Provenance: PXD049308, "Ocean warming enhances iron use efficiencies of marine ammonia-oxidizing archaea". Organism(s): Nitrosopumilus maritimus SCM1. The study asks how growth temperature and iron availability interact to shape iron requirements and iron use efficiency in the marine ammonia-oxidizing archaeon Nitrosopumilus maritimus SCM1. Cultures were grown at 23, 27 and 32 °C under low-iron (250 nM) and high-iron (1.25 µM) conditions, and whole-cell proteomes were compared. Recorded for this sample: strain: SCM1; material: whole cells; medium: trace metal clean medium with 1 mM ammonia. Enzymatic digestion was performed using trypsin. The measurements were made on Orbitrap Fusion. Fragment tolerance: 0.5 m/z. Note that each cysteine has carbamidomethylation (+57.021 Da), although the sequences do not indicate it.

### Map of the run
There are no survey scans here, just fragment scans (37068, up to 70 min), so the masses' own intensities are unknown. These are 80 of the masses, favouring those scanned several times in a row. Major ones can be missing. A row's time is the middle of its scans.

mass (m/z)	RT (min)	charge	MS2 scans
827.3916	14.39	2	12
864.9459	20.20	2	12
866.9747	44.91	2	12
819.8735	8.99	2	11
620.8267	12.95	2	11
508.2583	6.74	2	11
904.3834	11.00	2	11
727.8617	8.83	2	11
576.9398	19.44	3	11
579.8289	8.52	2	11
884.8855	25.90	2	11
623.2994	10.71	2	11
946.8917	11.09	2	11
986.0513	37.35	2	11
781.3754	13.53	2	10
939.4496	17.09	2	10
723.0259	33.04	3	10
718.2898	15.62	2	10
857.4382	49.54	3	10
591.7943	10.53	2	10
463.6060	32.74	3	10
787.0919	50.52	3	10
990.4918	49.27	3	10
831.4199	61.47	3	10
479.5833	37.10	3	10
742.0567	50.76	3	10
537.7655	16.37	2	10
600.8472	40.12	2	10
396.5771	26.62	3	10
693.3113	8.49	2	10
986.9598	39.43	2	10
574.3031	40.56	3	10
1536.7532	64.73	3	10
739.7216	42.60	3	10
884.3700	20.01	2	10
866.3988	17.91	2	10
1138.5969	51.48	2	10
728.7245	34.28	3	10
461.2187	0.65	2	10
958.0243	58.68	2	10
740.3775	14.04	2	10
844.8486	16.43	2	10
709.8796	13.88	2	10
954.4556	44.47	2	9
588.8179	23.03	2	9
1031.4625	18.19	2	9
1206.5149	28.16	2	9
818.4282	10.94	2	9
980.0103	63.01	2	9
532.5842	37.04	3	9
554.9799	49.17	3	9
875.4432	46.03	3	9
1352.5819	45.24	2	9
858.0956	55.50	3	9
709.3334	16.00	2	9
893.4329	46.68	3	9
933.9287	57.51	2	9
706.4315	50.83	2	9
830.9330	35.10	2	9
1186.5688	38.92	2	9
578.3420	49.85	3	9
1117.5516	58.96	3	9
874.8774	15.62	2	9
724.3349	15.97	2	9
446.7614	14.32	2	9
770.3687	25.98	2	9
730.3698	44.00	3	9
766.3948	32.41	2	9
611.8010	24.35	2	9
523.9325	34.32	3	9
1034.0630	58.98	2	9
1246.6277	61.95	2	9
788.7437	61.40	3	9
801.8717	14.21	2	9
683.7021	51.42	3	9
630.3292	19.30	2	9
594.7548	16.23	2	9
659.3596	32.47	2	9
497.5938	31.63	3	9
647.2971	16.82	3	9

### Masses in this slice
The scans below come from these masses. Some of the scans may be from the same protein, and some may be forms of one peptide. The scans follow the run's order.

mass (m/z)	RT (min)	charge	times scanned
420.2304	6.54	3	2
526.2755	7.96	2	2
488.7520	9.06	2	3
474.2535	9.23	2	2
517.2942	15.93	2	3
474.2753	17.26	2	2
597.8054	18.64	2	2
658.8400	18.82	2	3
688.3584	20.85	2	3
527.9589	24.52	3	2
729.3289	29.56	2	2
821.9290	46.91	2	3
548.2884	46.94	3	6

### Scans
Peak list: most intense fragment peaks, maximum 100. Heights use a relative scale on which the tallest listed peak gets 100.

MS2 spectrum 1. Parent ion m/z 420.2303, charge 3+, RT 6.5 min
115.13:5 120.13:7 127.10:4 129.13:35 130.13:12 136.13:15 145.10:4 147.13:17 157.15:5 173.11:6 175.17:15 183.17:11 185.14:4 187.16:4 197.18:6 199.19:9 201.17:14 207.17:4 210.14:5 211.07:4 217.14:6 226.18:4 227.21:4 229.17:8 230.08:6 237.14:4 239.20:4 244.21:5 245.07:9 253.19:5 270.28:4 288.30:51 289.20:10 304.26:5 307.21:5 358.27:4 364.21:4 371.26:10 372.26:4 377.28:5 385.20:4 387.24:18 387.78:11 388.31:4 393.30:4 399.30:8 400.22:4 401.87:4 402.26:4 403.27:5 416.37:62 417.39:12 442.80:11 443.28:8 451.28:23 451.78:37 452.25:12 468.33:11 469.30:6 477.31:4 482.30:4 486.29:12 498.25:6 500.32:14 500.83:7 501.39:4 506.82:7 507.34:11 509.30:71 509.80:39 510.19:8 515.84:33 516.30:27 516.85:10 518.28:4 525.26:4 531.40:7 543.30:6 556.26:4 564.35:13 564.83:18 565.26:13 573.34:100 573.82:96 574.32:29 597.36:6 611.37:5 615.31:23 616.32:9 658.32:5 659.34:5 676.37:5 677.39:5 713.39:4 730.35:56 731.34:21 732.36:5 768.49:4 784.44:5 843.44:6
Matched peaks:
mz,ion
147.13,y1
416.37,y3
531.40,y4
451.28,y7++
515.84,y8++
573.34,y9++
229.17,b2
358.27,b3
843.44,b7
129.13,y1-H2O
399.30,y3-NH3
201.17,a2
417.39,y3 isotope
Match: IDEVRDDLRK, 99%

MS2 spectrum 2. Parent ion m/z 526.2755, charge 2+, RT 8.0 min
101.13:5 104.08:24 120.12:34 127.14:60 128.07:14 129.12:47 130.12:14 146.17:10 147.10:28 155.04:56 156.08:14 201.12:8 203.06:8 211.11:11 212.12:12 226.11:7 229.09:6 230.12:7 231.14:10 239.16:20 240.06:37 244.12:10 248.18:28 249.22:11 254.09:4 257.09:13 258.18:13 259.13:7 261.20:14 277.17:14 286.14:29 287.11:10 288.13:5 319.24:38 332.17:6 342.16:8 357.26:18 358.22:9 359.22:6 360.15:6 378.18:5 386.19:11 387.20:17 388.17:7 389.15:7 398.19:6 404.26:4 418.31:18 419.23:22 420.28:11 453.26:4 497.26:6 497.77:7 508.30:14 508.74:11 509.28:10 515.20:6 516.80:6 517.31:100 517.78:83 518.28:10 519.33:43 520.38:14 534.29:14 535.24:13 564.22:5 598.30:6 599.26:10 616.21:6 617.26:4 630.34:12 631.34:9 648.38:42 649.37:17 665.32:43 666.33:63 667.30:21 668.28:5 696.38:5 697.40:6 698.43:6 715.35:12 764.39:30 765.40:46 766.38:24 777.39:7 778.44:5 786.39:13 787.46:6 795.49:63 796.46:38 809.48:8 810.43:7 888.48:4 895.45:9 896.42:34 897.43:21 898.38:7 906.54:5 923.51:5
Matched peaks:
mz,ion
147.10,y1
248.18,y2
319.24,y3
418.31,y4
519.33,y5
648.38,y6
795.49,y7
398.19,y7++
923.51,y8
257.09,b2
404.26,b3
129.12,y1-H2O
230.12,y2-H2O
231.14,y2-NH3
630.34,y6-H2O
777.39,y7-H2O
906.54,y8-NH3
239.16,b2-H2O
240.06,b2-NH3
386.19,b3-H2O
387.20,b3-NH3
515.20,b4-H2O
616.21,b5-H2O
715.35,b6-H2O
786.39,b7-H2O
888.48,b8-NH3
101.13,a1
229.09,a2
517.31,precursor-H2O++
120.12,imm F
520.38,y5 isotope
649.37,y6 isotope
796.46,y7 isotope
Match: QQFETVATK, 99%

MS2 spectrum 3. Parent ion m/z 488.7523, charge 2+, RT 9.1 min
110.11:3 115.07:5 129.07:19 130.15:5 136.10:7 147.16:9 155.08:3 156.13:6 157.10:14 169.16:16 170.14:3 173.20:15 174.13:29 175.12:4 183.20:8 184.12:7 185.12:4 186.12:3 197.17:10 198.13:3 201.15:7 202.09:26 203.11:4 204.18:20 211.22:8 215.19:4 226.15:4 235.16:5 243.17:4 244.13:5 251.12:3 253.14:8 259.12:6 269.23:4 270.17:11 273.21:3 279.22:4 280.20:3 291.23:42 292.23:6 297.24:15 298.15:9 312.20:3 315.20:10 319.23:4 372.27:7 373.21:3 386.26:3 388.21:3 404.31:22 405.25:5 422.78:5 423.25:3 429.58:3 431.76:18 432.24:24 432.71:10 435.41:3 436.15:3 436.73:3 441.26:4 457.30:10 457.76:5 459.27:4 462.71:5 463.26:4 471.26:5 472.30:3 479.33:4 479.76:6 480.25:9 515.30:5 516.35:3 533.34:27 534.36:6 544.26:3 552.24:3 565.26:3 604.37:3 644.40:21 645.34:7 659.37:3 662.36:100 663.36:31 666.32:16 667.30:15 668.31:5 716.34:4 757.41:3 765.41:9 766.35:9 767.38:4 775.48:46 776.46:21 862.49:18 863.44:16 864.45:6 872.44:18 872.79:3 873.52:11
Matched peaks:
mz,ion
147.16,y1
204.18,y2
291.23,y3
404.31,y4
533.34,y5
662.36,y6
775.48,y7
862.49,y8
431.76,y8++
202.09,b2
315.20,b3
129.07,y1-H2O
273.21,y3-H2O
386.26,y4-H2O
515.30,y5-H2O
644.40,y6-H2O
757.41,y7-H2O
297.24,b3-H2O
174.13,a2
405.25,y4 isotope
534.36,y5 isotope
663.36,y6 isotope
776.46,y7 isotope
Match: NSIEEISGK, 99%

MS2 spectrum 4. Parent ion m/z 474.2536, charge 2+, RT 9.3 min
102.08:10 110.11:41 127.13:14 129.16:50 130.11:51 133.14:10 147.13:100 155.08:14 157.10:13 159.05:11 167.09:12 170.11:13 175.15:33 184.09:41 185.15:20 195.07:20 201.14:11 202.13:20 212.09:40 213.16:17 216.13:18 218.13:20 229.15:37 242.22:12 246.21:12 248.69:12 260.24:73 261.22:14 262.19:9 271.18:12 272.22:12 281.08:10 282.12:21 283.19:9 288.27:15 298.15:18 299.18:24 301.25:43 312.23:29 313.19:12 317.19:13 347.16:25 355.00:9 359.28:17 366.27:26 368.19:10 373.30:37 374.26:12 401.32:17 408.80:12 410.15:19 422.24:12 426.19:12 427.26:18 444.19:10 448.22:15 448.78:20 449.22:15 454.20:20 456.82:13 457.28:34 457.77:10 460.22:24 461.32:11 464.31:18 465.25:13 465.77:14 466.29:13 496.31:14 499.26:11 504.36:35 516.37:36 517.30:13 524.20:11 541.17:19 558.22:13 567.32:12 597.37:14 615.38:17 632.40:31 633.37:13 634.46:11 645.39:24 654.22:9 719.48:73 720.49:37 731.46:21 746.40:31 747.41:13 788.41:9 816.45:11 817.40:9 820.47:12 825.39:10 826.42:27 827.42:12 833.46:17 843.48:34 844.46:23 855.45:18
Matched peaks:
mz,ion
147.13,y1
260.24,y2
373.30,y3
504.36,y4
632.40,y5
719.48,y6
833.46,y7
229.15,b2
444.19,b4
129.16,y1-H2O
242.22,y2-H2O
615.38,y5-NH3
816.45,y7-NH3
212.09,b2-NH3
298.15,b3-H2O
299.18,b3-NH3
426.19,b4-H2O
558.22,b5-NH3
201.14,a2
374.26,y3 isotope
633.37,y5 isotope
720.49,y6 isotope
Match: NNSQMIIK, 99%

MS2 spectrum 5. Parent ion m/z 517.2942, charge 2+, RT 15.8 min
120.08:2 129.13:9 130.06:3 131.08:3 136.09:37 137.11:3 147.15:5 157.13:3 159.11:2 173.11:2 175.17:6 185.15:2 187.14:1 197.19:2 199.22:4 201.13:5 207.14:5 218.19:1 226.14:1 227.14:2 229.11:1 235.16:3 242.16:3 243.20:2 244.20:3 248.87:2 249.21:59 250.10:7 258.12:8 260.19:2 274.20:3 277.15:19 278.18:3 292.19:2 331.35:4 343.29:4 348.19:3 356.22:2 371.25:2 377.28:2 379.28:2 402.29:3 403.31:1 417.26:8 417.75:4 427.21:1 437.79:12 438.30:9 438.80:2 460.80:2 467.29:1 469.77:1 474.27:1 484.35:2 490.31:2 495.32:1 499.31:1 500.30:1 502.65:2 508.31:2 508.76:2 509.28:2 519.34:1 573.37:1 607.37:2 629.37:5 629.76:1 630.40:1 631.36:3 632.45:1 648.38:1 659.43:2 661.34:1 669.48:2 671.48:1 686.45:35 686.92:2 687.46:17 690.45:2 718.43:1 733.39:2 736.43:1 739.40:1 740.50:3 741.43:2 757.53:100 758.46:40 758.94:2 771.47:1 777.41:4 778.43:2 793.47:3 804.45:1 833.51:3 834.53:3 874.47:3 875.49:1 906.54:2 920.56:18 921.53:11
Matched peaks:
mz,ion
175.17,y1
274.20,y2
402.29,y3
629.37,y5
686.45,y6
757.53,y7
379.28,y7++
920.56,y8
277.15,b2
348.19,b3
157.13,y1-H2O
740.50,y7-NH3
249.21,a2
377.28,a4
490.31,a5
136.09,imm Y
741.43,y7-NH3 isotope
758.46,y7 isotope
921.53,y8 isotope
Match: LYAGLNQVR, 99%

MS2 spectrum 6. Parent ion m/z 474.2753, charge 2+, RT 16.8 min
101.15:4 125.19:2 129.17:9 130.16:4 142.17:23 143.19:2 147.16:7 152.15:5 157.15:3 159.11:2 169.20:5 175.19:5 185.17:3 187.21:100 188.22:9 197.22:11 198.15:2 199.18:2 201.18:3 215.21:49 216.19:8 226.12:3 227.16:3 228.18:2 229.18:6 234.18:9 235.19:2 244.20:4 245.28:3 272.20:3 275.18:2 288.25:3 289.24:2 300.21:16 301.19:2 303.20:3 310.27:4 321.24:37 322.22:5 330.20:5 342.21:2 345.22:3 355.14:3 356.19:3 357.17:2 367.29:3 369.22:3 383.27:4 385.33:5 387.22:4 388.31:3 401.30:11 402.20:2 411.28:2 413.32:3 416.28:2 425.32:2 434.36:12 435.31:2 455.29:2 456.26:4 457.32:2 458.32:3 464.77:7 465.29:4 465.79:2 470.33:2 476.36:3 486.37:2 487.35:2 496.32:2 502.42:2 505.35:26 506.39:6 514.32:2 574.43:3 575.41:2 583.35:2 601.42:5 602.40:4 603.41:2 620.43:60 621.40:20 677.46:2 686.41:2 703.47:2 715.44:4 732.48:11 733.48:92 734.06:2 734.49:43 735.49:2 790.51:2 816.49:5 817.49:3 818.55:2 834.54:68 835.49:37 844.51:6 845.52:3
Matched peaks:
mz,ion
147.16,y1
234.18,y2
321.24,y3
434.36,y4
505.35,y5
620.43,y6
733.48,y7
834.54,y8
215.21,b2
514.32,b5
129.17,y1-H2O
303.20,y3-H2O
487.35,y5-H2O
715.44,y7-H2O
816.49,y8-H2O
197.22,b2-H2O
310.27,b3-H2O
496.32,b5-H2O
187.21,a2
300.21,a3
435.31,y4 isotope
506.39,y5 isotope
621.40,y6 isotope
835.49,y8 isotope
Match: ITIDAISSK, 99%

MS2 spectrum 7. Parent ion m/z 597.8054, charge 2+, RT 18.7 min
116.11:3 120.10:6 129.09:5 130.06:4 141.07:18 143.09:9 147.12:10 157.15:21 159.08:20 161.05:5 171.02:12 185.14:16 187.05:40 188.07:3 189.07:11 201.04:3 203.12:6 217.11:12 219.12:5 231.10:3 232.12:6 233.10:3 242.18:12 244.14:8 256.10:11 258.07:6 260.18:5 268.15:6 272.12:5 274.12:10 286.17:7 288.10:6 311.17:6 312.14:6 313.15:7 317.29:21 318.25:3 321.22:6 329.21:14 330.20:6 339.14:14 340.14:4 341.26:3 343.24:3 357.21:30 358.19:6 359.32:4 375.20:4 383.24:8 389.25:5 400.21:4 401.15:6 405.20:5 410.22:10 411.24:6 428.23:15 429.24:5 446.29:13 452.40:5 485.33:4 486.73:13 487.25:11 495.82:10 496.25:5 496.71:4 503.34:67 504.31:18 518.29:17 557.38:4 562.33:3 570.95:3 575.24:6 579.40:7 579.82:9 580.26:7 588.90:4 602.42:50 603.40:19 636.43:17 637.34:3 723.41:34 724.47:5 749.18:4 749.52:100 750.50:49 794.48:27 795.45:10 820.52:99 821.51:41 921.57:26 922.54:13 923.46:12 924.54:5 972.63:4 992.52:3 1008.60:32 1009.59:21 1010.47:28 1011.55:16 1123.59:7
Matched peaks:
mz,ion
147.12,y1
260.18,y2
317.29,y3
503.34,y5
602.42,y6
749.52,y7
820.52,y8
921.57,y9
1008.60,y10
1123.59,y11
562.33,y11++
187.05,b2
274.12,b3
375.20,b4
242.18,y2-H2O
485.33,y5-H2O
256.10,b3-H2O
357.21,b4-H2O
428.23,b5-H2O
575.24,b6-H2O
159.08,a2
446.29,b5 or y4
588.90,precursor-H2O++
120.10,imm F
504.31,y5 isotope
603.40,y6 isotope
750.50,y7 isotope
821.51,y8 isotope
922.54,y9 isotope
1009.59,y10 isotope
Match: ADSTAFVGEGLK, 99%

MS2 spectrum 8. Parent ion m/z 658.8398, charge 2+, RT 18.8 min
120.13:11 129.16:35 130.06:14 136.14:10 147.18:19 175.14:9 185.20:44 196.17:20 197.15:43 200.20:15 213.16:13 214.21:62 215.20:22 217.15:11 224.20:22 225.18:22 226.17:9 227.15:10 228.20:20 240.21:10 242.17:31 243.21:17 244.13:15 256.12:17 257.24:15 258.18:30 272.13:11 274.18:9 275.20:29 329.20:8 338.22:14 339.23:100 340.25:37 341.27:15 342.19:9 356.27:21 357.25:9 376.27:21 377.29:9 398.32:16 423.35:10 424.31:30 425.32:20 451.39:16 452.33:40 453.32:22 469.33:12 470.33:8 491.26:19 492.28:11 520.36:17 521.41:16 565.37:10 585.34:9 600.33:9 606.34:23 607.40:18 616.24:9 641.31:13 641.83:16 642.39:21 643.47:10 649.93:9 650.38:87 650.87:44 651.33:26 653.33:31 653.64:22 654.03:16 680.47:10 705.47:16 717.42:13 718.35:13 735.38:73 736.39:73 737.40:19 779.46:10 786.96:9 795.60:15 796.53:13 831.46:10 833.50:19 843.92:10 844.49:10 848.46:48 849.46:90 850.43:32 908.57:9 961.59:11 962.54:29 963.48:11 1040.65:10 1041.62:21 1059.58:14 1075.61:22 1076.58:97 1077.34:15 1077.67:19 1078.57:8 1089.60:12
Matched peaks:
mz,ion
147.18,y1
275.20,y2
376.27,y3
491.26,y4
606.34,y5
735.38,y6
848.46,y7
961.59,y8
1075.61,y9
242.17,b2
356.27,b3
469.33,b4
129.16,y1-H2O
258.18,y2-NH3
831.46,y7-NH3
224.20,b2-H2O
225.18,b2-NH3
338.22,b3-H2O
339.23,b3-NH3
451.39,b4-H2O
452.33,b4-NH3
565.37,b5-NH3
214.21,a2
649.93,precursor-H2O++
Match: QLNLIEDDTQK, 99%

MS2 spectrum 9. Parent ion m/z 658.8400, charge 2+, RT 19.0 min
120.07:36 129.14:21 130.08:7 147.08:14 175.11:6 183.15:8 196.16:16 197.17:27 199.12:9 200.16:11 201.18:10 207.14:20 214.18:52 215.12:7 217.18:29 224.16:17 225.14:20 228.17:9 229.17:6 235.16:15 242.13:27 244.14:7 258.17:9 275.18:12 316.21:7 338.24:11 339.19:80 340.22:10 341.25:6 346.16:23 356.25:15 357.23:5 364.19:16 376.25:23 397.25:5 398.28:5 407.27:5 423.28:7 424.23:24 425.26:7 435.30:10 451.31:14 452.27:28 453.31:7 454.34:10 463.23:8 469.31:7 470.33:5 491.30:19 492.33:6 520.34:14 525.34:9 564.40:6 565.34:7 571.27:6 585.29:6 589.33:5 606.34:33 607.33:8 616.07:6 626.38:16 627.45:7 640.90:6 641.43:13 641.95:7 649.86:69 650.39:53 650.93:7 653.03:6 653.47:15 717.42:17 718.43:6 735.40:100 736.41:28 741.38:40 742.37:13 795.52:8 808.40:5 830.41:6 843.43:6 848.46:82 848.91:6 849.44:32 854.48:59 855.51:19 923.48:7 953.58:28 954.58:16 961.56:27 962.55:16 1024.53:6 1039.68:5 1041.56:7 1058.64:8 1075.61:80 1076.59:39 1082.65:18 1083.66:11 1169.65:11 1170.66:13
The same precursor as scan 8 and at about the same time. The peaks in common include scan 8's y2, y3, y4, y5, y6, y7, y8 and y9.
Matched peaks:
mz,ion
147.08,y1
275.18,y2
376.25,y3
491.30,y4
606.34,y5
735.40,y6
848.46,y7
961.56,y8
1075.61,y9
242.13,b2
356.25,b3
469.31,b4
1170.66,b10
129.14,y1-H2O
258.17,y2-NH3
589.33,y5-NH3
830.41,y7-H2O
1058.64,y9-NH3
224.16,b2-H2O
225.14,b2-NH3
338.24,b3-H2O
339.19,b3-NH3
451.31,b4-H2O
452.27,b4-NH3
564.40,b5-H2O
565.34,b5-NH3
808.40,b7-H2O
923.48,b8-H2O
1024.53,b9-H2O
214.18,a2
649.86,precursor-H2O++
357.23,b3 isotope
453.31,b4-NH3 isotope
492.33,y4 isotope
607.33,y5 isotope
736.41,y6 isotope
962.55,y8 isotope
1076.59,y9 isotope
Match: QLNLIEDDTQK, 99%

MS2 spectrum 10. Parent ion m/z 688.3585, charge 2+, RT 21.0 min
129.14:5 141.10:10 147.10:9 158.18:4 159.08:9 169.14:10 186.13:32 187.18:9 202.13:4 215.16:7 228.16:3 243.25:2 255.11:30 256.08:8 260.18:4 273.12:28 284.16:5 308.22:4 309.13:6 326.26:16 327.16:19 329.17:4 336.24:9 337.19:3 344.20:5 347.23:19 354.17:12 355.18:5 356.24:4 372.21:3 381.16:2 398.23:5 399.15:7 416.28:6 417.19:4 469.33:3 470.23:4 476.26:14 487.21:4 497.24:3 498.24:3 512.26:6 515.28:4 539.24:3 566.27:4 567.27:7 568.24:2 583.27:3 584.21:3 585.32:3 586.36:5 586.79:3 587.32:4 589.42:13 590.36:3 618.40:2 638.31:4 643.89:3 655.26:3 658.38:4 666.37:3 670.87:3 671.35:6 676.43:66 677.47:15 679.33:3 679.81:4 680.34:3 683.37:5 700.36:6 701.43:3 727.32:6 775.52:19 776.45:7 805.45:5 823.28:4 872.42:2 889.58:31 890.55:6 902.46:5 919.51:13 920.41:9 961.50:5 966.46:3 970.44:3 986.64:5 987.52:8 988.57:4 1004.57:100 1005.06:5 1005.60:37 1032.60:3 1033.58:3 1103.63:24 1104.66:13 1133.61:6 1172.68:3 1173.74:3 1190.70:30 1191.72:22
Matched peaks:
mz,ion
147.10,y1
260.18,y2
347.23,y3
476.26,y4
589.42,y5
676.43,y6
775.52,y7
889.58,y8
1004.57,y9
1103.63,y10
1190.70,y11
186.13,b2
273.12,b3
372.21,b4
487.21,b5
700.36,b7
129.14,y1-H2O
243.25,y2-NH3
658.38,y6-H2O
986.64,y9-H2O
987.52,y9-NH3
1172.68,y11-H2O
169.14,b2-NH3
255.11,b3-H2O
354.17,b4-H2O
469.33,b5-H2O
470.23,b5-NH3
583.27,b6-H2O
584.21,b6-NH3
683.37,b7-NH3
158.18,a2
344.20,a4
590.36,y5 isotope
677.47,y6 isotope
701.43,b7 isotope
776.45,y7 isotope
890.55,y8 isotope
988.57,y9-NH3 isotope
1104.66,y10 isotope
1173.74,y11-H2O isotope
1191.72,y11 isotope
Match: ANSVDNVSLESIK, 99%

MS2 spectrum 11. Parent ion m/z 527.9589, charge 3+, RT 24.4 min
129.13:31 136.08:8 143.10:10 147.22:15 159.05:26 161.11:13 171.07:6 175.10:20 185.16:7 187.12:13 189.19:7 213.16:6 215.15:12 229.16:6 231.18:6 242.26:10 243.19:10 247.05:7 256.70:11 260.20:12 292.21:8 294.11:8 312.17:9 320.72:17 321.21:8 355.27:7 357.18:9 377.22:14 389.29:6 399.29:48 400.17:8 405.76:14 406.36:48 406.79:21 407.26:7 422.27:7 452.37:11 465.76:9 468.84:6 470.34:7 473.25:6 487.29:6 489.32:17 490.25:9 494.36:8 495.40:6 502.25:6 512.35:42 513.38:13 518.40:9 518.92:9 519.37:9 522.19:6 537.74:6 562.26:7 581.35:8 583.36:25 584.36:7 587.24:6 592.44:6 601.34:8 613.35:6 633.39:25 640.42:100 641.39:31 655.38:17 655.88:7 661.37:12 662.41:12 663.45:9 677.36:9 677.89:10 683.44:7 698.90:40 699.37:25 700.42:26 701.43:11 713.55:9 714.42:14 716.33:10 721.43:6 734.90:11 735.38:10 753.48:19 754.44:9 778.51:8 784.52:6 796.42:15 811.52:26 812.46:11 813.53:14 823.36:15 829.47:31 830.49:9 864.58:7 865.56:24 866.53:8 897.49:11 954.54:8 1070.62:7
Matched peaks:
mz,ion
175.10,y1
312.17,y2
399.29,y3
512.35,y4
256.70,y4++
583.36,y5
292.21,y5++
640.42,y6
320.72,y6++
753.48,y7
377.22,y7++
613.35,y11++
677.36,y12++
734.90,y13++
229.16,b2
357.18,b3
470.34,b4
700.42,b6
829.47,b7
1070.62,b10
592.44,b11++
494.36,y4-H2O
452.37,b4-H2O
581.35,b5-H2O
683.44,b6-NH3
406.36,b7-H2O++
400.17,y3 isotope
513.38,y4 isotope
584.36,y5 isotope
641.39,y6 isotope
701.43,b6 isotope
754.44,y7 isotope
830.49,b7 isotope
Match: IDKIETEIGALSHR, 99%

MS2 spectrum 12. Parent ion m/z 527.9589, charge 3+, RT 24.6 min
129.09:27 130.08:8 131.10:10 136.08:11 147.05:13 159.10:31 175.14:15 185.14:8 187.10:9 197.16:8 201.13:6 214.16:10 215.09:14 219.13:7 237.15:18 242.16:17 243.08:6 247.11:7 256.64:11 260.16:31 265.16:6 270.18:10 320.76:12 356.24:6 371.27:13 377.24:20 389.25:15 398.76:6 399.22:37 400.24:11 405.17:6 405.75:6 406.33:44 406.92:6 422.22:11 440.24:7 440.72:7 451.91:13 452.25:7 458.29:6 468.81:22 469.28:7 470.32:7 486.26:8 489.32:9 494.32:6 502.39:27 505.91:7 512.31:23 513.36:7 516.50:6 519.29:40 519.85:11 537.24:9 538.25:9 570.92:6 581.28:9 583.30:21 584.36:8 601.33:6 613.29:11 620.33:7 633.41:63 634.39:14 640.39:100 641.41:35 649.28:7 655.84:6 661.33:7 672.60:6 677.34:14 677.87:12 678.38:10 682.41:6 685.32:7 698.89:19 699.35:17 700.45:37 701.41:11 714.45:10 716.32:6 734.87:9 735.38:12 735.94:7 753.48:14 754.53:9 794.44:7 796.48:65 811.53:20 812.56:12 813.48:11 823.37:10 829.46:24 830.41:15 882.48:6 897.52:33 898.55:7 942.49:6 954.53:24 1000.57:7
The same precursor as scan 11 and at about the same time. Shared peaks include scan 11's y4++, y6, y6++, y7, y7++, y11++, y12++ and y13++.
Matched peaks:
mz,ion
175.14,y1
399.22,y3
512.31,y4
256.64,y4++
640.39,y6
320.76,y6++
753.48,y7
377.24,y7++
882.48,y8
613.29,y11++
677.34,y12++
734.87,y13++
470.32,b4
700.45,b6
829.46,b7
942.49,b8
494.32,y4-H2O
682.41,b6-H2O
406.33,b7-H2O++
201.13,a2
583.30,y5 or b11-H2O++
400.24,y3 isotope
513.36,y4 isotope
641.41,y6 isotope
701.41,b6 isotope
754.53,y7 isotope
830.41,b7 isotope
Match: IDKIETEIGALSHR, 99%

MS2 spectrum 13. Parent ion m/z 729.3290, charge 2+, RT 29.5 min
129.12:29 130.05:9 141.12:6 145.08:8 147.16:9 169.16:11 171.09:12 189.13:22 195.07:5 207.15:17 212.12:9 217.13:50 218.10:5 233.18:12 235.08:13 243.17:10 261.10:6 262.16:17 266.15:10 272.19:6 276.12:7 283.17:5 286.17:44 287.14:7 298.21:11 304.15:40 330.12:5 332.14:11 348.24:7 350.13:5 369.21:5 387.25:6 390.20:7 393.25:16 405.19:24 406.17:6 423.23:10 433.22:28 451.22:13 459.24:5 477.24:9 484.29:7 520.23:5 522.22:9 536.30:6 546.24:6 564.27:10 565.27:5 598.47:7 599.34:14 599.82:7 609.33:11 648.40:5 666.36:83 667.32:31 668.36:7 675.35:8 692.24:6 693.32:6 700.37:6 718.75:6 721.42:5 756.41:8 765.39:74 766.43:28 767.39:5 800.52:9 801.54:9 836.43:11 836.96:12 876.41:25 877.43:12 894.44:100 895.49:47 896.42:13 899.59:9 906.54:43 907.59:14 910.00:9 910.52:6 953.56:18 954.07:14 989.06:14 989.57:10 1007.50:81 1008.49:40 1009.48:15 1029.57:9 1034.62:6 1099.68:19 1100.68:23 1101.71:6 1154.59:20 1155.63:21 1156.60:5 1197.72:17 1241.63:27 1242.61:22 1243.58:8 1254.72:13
Matched peaks:
mz,ion
147.16,y1
262.16,y2
393.25,y3
522.22,y4
609.33,y5
666.36,y6
765.39,y7
894.44,y8
1007.50,y9
1154.59,y10
1241.63,y11
217.13,b2
304.15,b3
451.22,b4
564.27,b5
693.32,b6
129.12,y1-H2O
648.40,y6-H2O
876.41,y8-H2O
286.17,b3-H2O
433.22,b4-H2O
546.24,b5-H2O
675.35,b6-H2O
189.13,a2
276.12,a3
423.23,a4
536.30,a5
667.32,y6 isotope
766.43,y7 isotope
895.49,y8 isotope
1008.49,y9 isotope
1242.61,y11 isotope
Match: TDSFLEVGSEMDK, 99%

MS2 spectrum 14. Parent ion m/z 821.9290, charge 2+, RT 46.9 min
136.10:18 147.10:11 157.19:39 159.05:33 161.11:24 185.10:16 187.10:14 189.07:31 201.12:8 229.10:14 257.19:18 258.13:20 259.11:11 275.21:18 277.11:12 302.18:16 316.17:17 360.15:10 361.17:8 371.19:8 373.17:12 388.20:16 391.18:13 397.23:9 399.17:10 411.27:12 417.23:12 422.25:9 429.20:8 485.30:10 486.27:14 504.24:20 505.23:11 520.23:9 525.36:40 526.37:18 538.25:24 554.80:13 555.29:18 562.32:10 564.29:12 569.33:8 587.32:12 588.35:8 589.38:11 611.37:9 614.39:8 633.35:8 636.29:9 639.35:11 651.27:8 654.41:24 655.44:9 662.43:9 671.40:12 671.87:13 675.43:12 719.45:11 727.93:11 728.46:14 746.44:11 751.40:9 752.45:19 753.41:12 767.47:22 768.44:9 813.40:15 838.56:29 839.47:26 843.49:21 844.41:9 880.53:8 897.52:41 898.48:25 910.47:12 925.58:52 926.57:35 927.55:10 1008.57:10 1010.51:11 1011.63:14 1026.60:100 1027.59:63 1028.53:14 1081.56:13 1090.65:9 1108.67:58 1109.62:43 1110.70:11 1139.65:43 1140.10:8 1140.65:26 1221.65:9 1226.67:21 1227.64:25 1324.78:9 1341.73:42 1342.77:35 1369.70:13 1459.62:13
Matched peaks:
mz,ion
147.10,y1
275.21,y2
388.20,y3
525.36,y4
654.41,y5
767.47,y6
838.56,y7
925.58,y8
1026.60,y9
1139.65,y10
1226.67,y11
1341.73,y12
671.40,y12++
727.93,y13++
189.07,b2
302.18,b3
417.23,b4
504.24,b5
257.19,y2-H2O
1008.57,y9-H2O
399.17,b4-H2O
486.27,b5-H2O
161.11,a2
589.38,a6
1227.64,a12
526.37,y4 isotope
655.44,y5 isotope
768.44,y6 isotope
926.57,y8 isotope
1027.59,y9 isotope
1342.77,y12 isotope
Match: GMIDSLTSALEHIQK, 99%

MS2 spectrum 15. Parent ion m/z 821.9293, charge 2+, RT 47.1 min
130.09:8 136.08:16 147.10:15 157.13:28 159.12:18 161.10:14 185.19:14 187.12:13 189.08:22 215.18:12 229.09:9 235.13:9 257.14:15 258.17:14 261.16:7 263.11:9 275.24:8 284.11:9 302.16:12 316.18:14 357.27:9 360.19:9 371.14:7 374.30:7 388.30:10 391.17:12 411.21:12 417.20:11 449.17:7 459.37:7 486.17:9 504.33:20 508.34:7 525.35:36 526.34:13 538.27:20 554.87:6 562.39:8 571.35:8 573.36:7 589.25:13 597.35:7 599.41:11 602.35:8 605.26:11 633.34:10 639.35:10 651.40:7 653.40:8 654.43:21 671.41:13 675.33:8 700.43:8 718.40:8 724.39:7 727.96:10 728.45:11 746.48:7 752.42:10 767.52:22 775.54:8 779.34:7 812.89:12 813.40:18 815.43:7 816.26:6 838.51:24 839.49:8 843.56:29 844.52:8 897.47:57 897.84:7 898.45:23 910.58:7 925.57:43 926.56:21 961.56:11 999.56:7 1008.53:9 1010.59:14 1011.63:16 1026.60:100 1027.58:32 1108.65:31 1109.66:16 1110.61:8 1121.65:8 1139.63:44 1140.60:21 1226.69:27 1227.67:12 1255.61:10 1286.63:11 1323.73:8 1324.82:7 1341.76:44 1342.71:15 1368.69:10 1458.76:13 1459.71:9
The same precursor as scan 14 and at about the same time. Shared peaks include that scan's y7, y8, y9, y10, y11, y12, y12++ and y13++.
Matched peaks:
mz,ion
147.10,y1
275.24,y2
388.30,y3
525.35,y4
654.43,y5
767.52,y6
838.51,y7
925.57,y8
1026.60,y9
1139.63,y10
1226.69,y11
1341.76,y12
671.41,y12++
727.96,y13++
189.08,b2
302.16,b3
417.20,b4
504.33,b5
718.40,b7
1255.61,b12
1368.69,b13
130.09,y1-NH3
257.14,y2-H2O
508.34,y4-NH3
1121.65,y10-H2O
1323.73,y12-H2O
284.11,b3-H2O
486.17,b5-H2O
599.41,b6-H2O
700.43,b7-H2O
161.10,a2
589.25,a6
961.56,a10
812.89,precursor-H2O++
526.34,y4 isotope
839.49,y7 isotope
926.56,y8 isotope
1027.58,y9 isotope
1140.60,y10 isotope
1227.67,y11 isotope
1324.82,y12-H2O isotope
1342.71,y12 isotope
Match: GMIDSLTSALEHIQK, 99%

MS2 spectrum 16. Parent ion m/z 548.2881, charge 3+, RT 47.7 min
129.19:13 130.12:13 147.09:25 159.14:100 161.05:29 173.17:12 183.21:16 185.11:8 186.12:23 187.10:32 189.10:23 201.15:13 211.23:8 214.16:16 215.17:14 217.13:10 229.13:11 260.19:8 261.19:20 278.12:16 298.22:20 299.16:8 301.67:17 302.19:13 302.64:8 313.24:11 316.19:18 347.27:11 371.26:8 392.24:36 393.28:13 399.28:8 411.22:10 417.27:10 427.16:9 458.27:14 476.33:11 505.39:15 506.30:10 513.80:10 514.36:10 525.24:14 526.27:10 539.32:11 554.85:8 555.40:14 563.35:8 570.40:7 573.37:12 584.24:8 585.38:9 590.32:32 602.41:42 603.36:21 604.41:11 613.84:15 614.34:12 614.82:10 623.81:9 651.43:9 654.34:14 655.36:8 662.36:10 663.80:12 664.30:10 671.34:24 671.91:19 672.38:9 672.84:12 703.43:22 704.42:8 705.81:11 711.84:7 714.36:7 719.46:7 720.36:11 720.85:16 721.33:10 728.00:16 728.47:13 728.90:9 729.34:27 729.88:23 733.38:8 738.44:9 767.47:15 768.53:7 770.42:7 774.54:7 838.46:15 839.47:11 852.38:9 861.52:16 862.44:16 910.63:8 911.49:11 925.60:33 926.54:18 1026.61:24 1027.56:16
The same neutral mass as scan 14, in a different charge state. The peaks in common include that scan's y1, y5, y6, y7, y8, y9, y12++ and y13++.
Matched peaks:
mz,ion
147.09,y1
654.34,y5
767.47,y6
838.46,y7
925.60,y8
1026.61,y9
513.80,y9++
570.40,y10++
613.84,y11++
671.34,y12++
728.00,y13++
189.10,b2
302.19,b3
417.27,b4
371.26,y3-NH3
161.05,a2
655.36,y5 isotope
768.53,y6 isotope
926.54,y8 isotope
1027.56,y9 isotope
Match: GMIDSLTSALEHIQK, 99%

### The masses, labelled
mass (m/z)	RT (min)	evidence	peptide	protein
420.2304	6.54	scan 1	IDEVRDDLRK	Chemotaxis protein (A9A5E2)
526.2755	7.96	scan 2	QQFETVATK	Chemotaxis protein (A9A5E2)
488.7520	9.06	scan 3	NSIEEISGK	Chemotaxis protein (A9A5E2)
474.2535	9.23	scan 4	NNSQMIIK	Chemotaxis protein (A9A5E2)
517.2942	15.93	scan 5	LYAGLNQVR	Chemotaxis protein (A9A5E2)
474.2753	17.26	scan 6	ITIDAISSK	Chemotaxis protein (A9A5E2)
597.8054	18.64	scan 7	ADSTAFVGEGLK	Chemotaxis protein (A9A5E2)
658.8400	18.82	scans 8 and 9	QLNLIEDDTQK	Chemotaxis protein (A9A5E2)
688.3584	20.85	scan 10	ANSVDNVSLESIK	Chemotaxis protein (A9A5E2)
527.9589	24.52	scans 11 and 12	IDKIETEIGALSHR	Chemotaxis protein (A9A5E2)
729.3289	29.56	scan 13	TDSFLEVGSEMDK	Chemotaxis protein (A9A5E2)
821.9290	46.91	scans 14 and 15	GMIDSLTSALEHIQK	Chemotaxis protein (A9A5E2)
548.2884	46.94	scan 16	GMIDSLTSALEHIQK	Chemotaxis protein (A9A5E2)

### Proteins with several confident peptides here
- Scans 1, 2, 3, 4, 5, 6, 7, 8, 9, 10, 11, 12, 13, 14, 15 and 16: 12 peptides of Chemotaxis protein (Nmar_0445, A9A5E2). These scans cover residues 68-82, 86-105, 153-160, 165-174, 179-191, 194-202, 242-250, 266-287 and 293-318 of its 509 residues.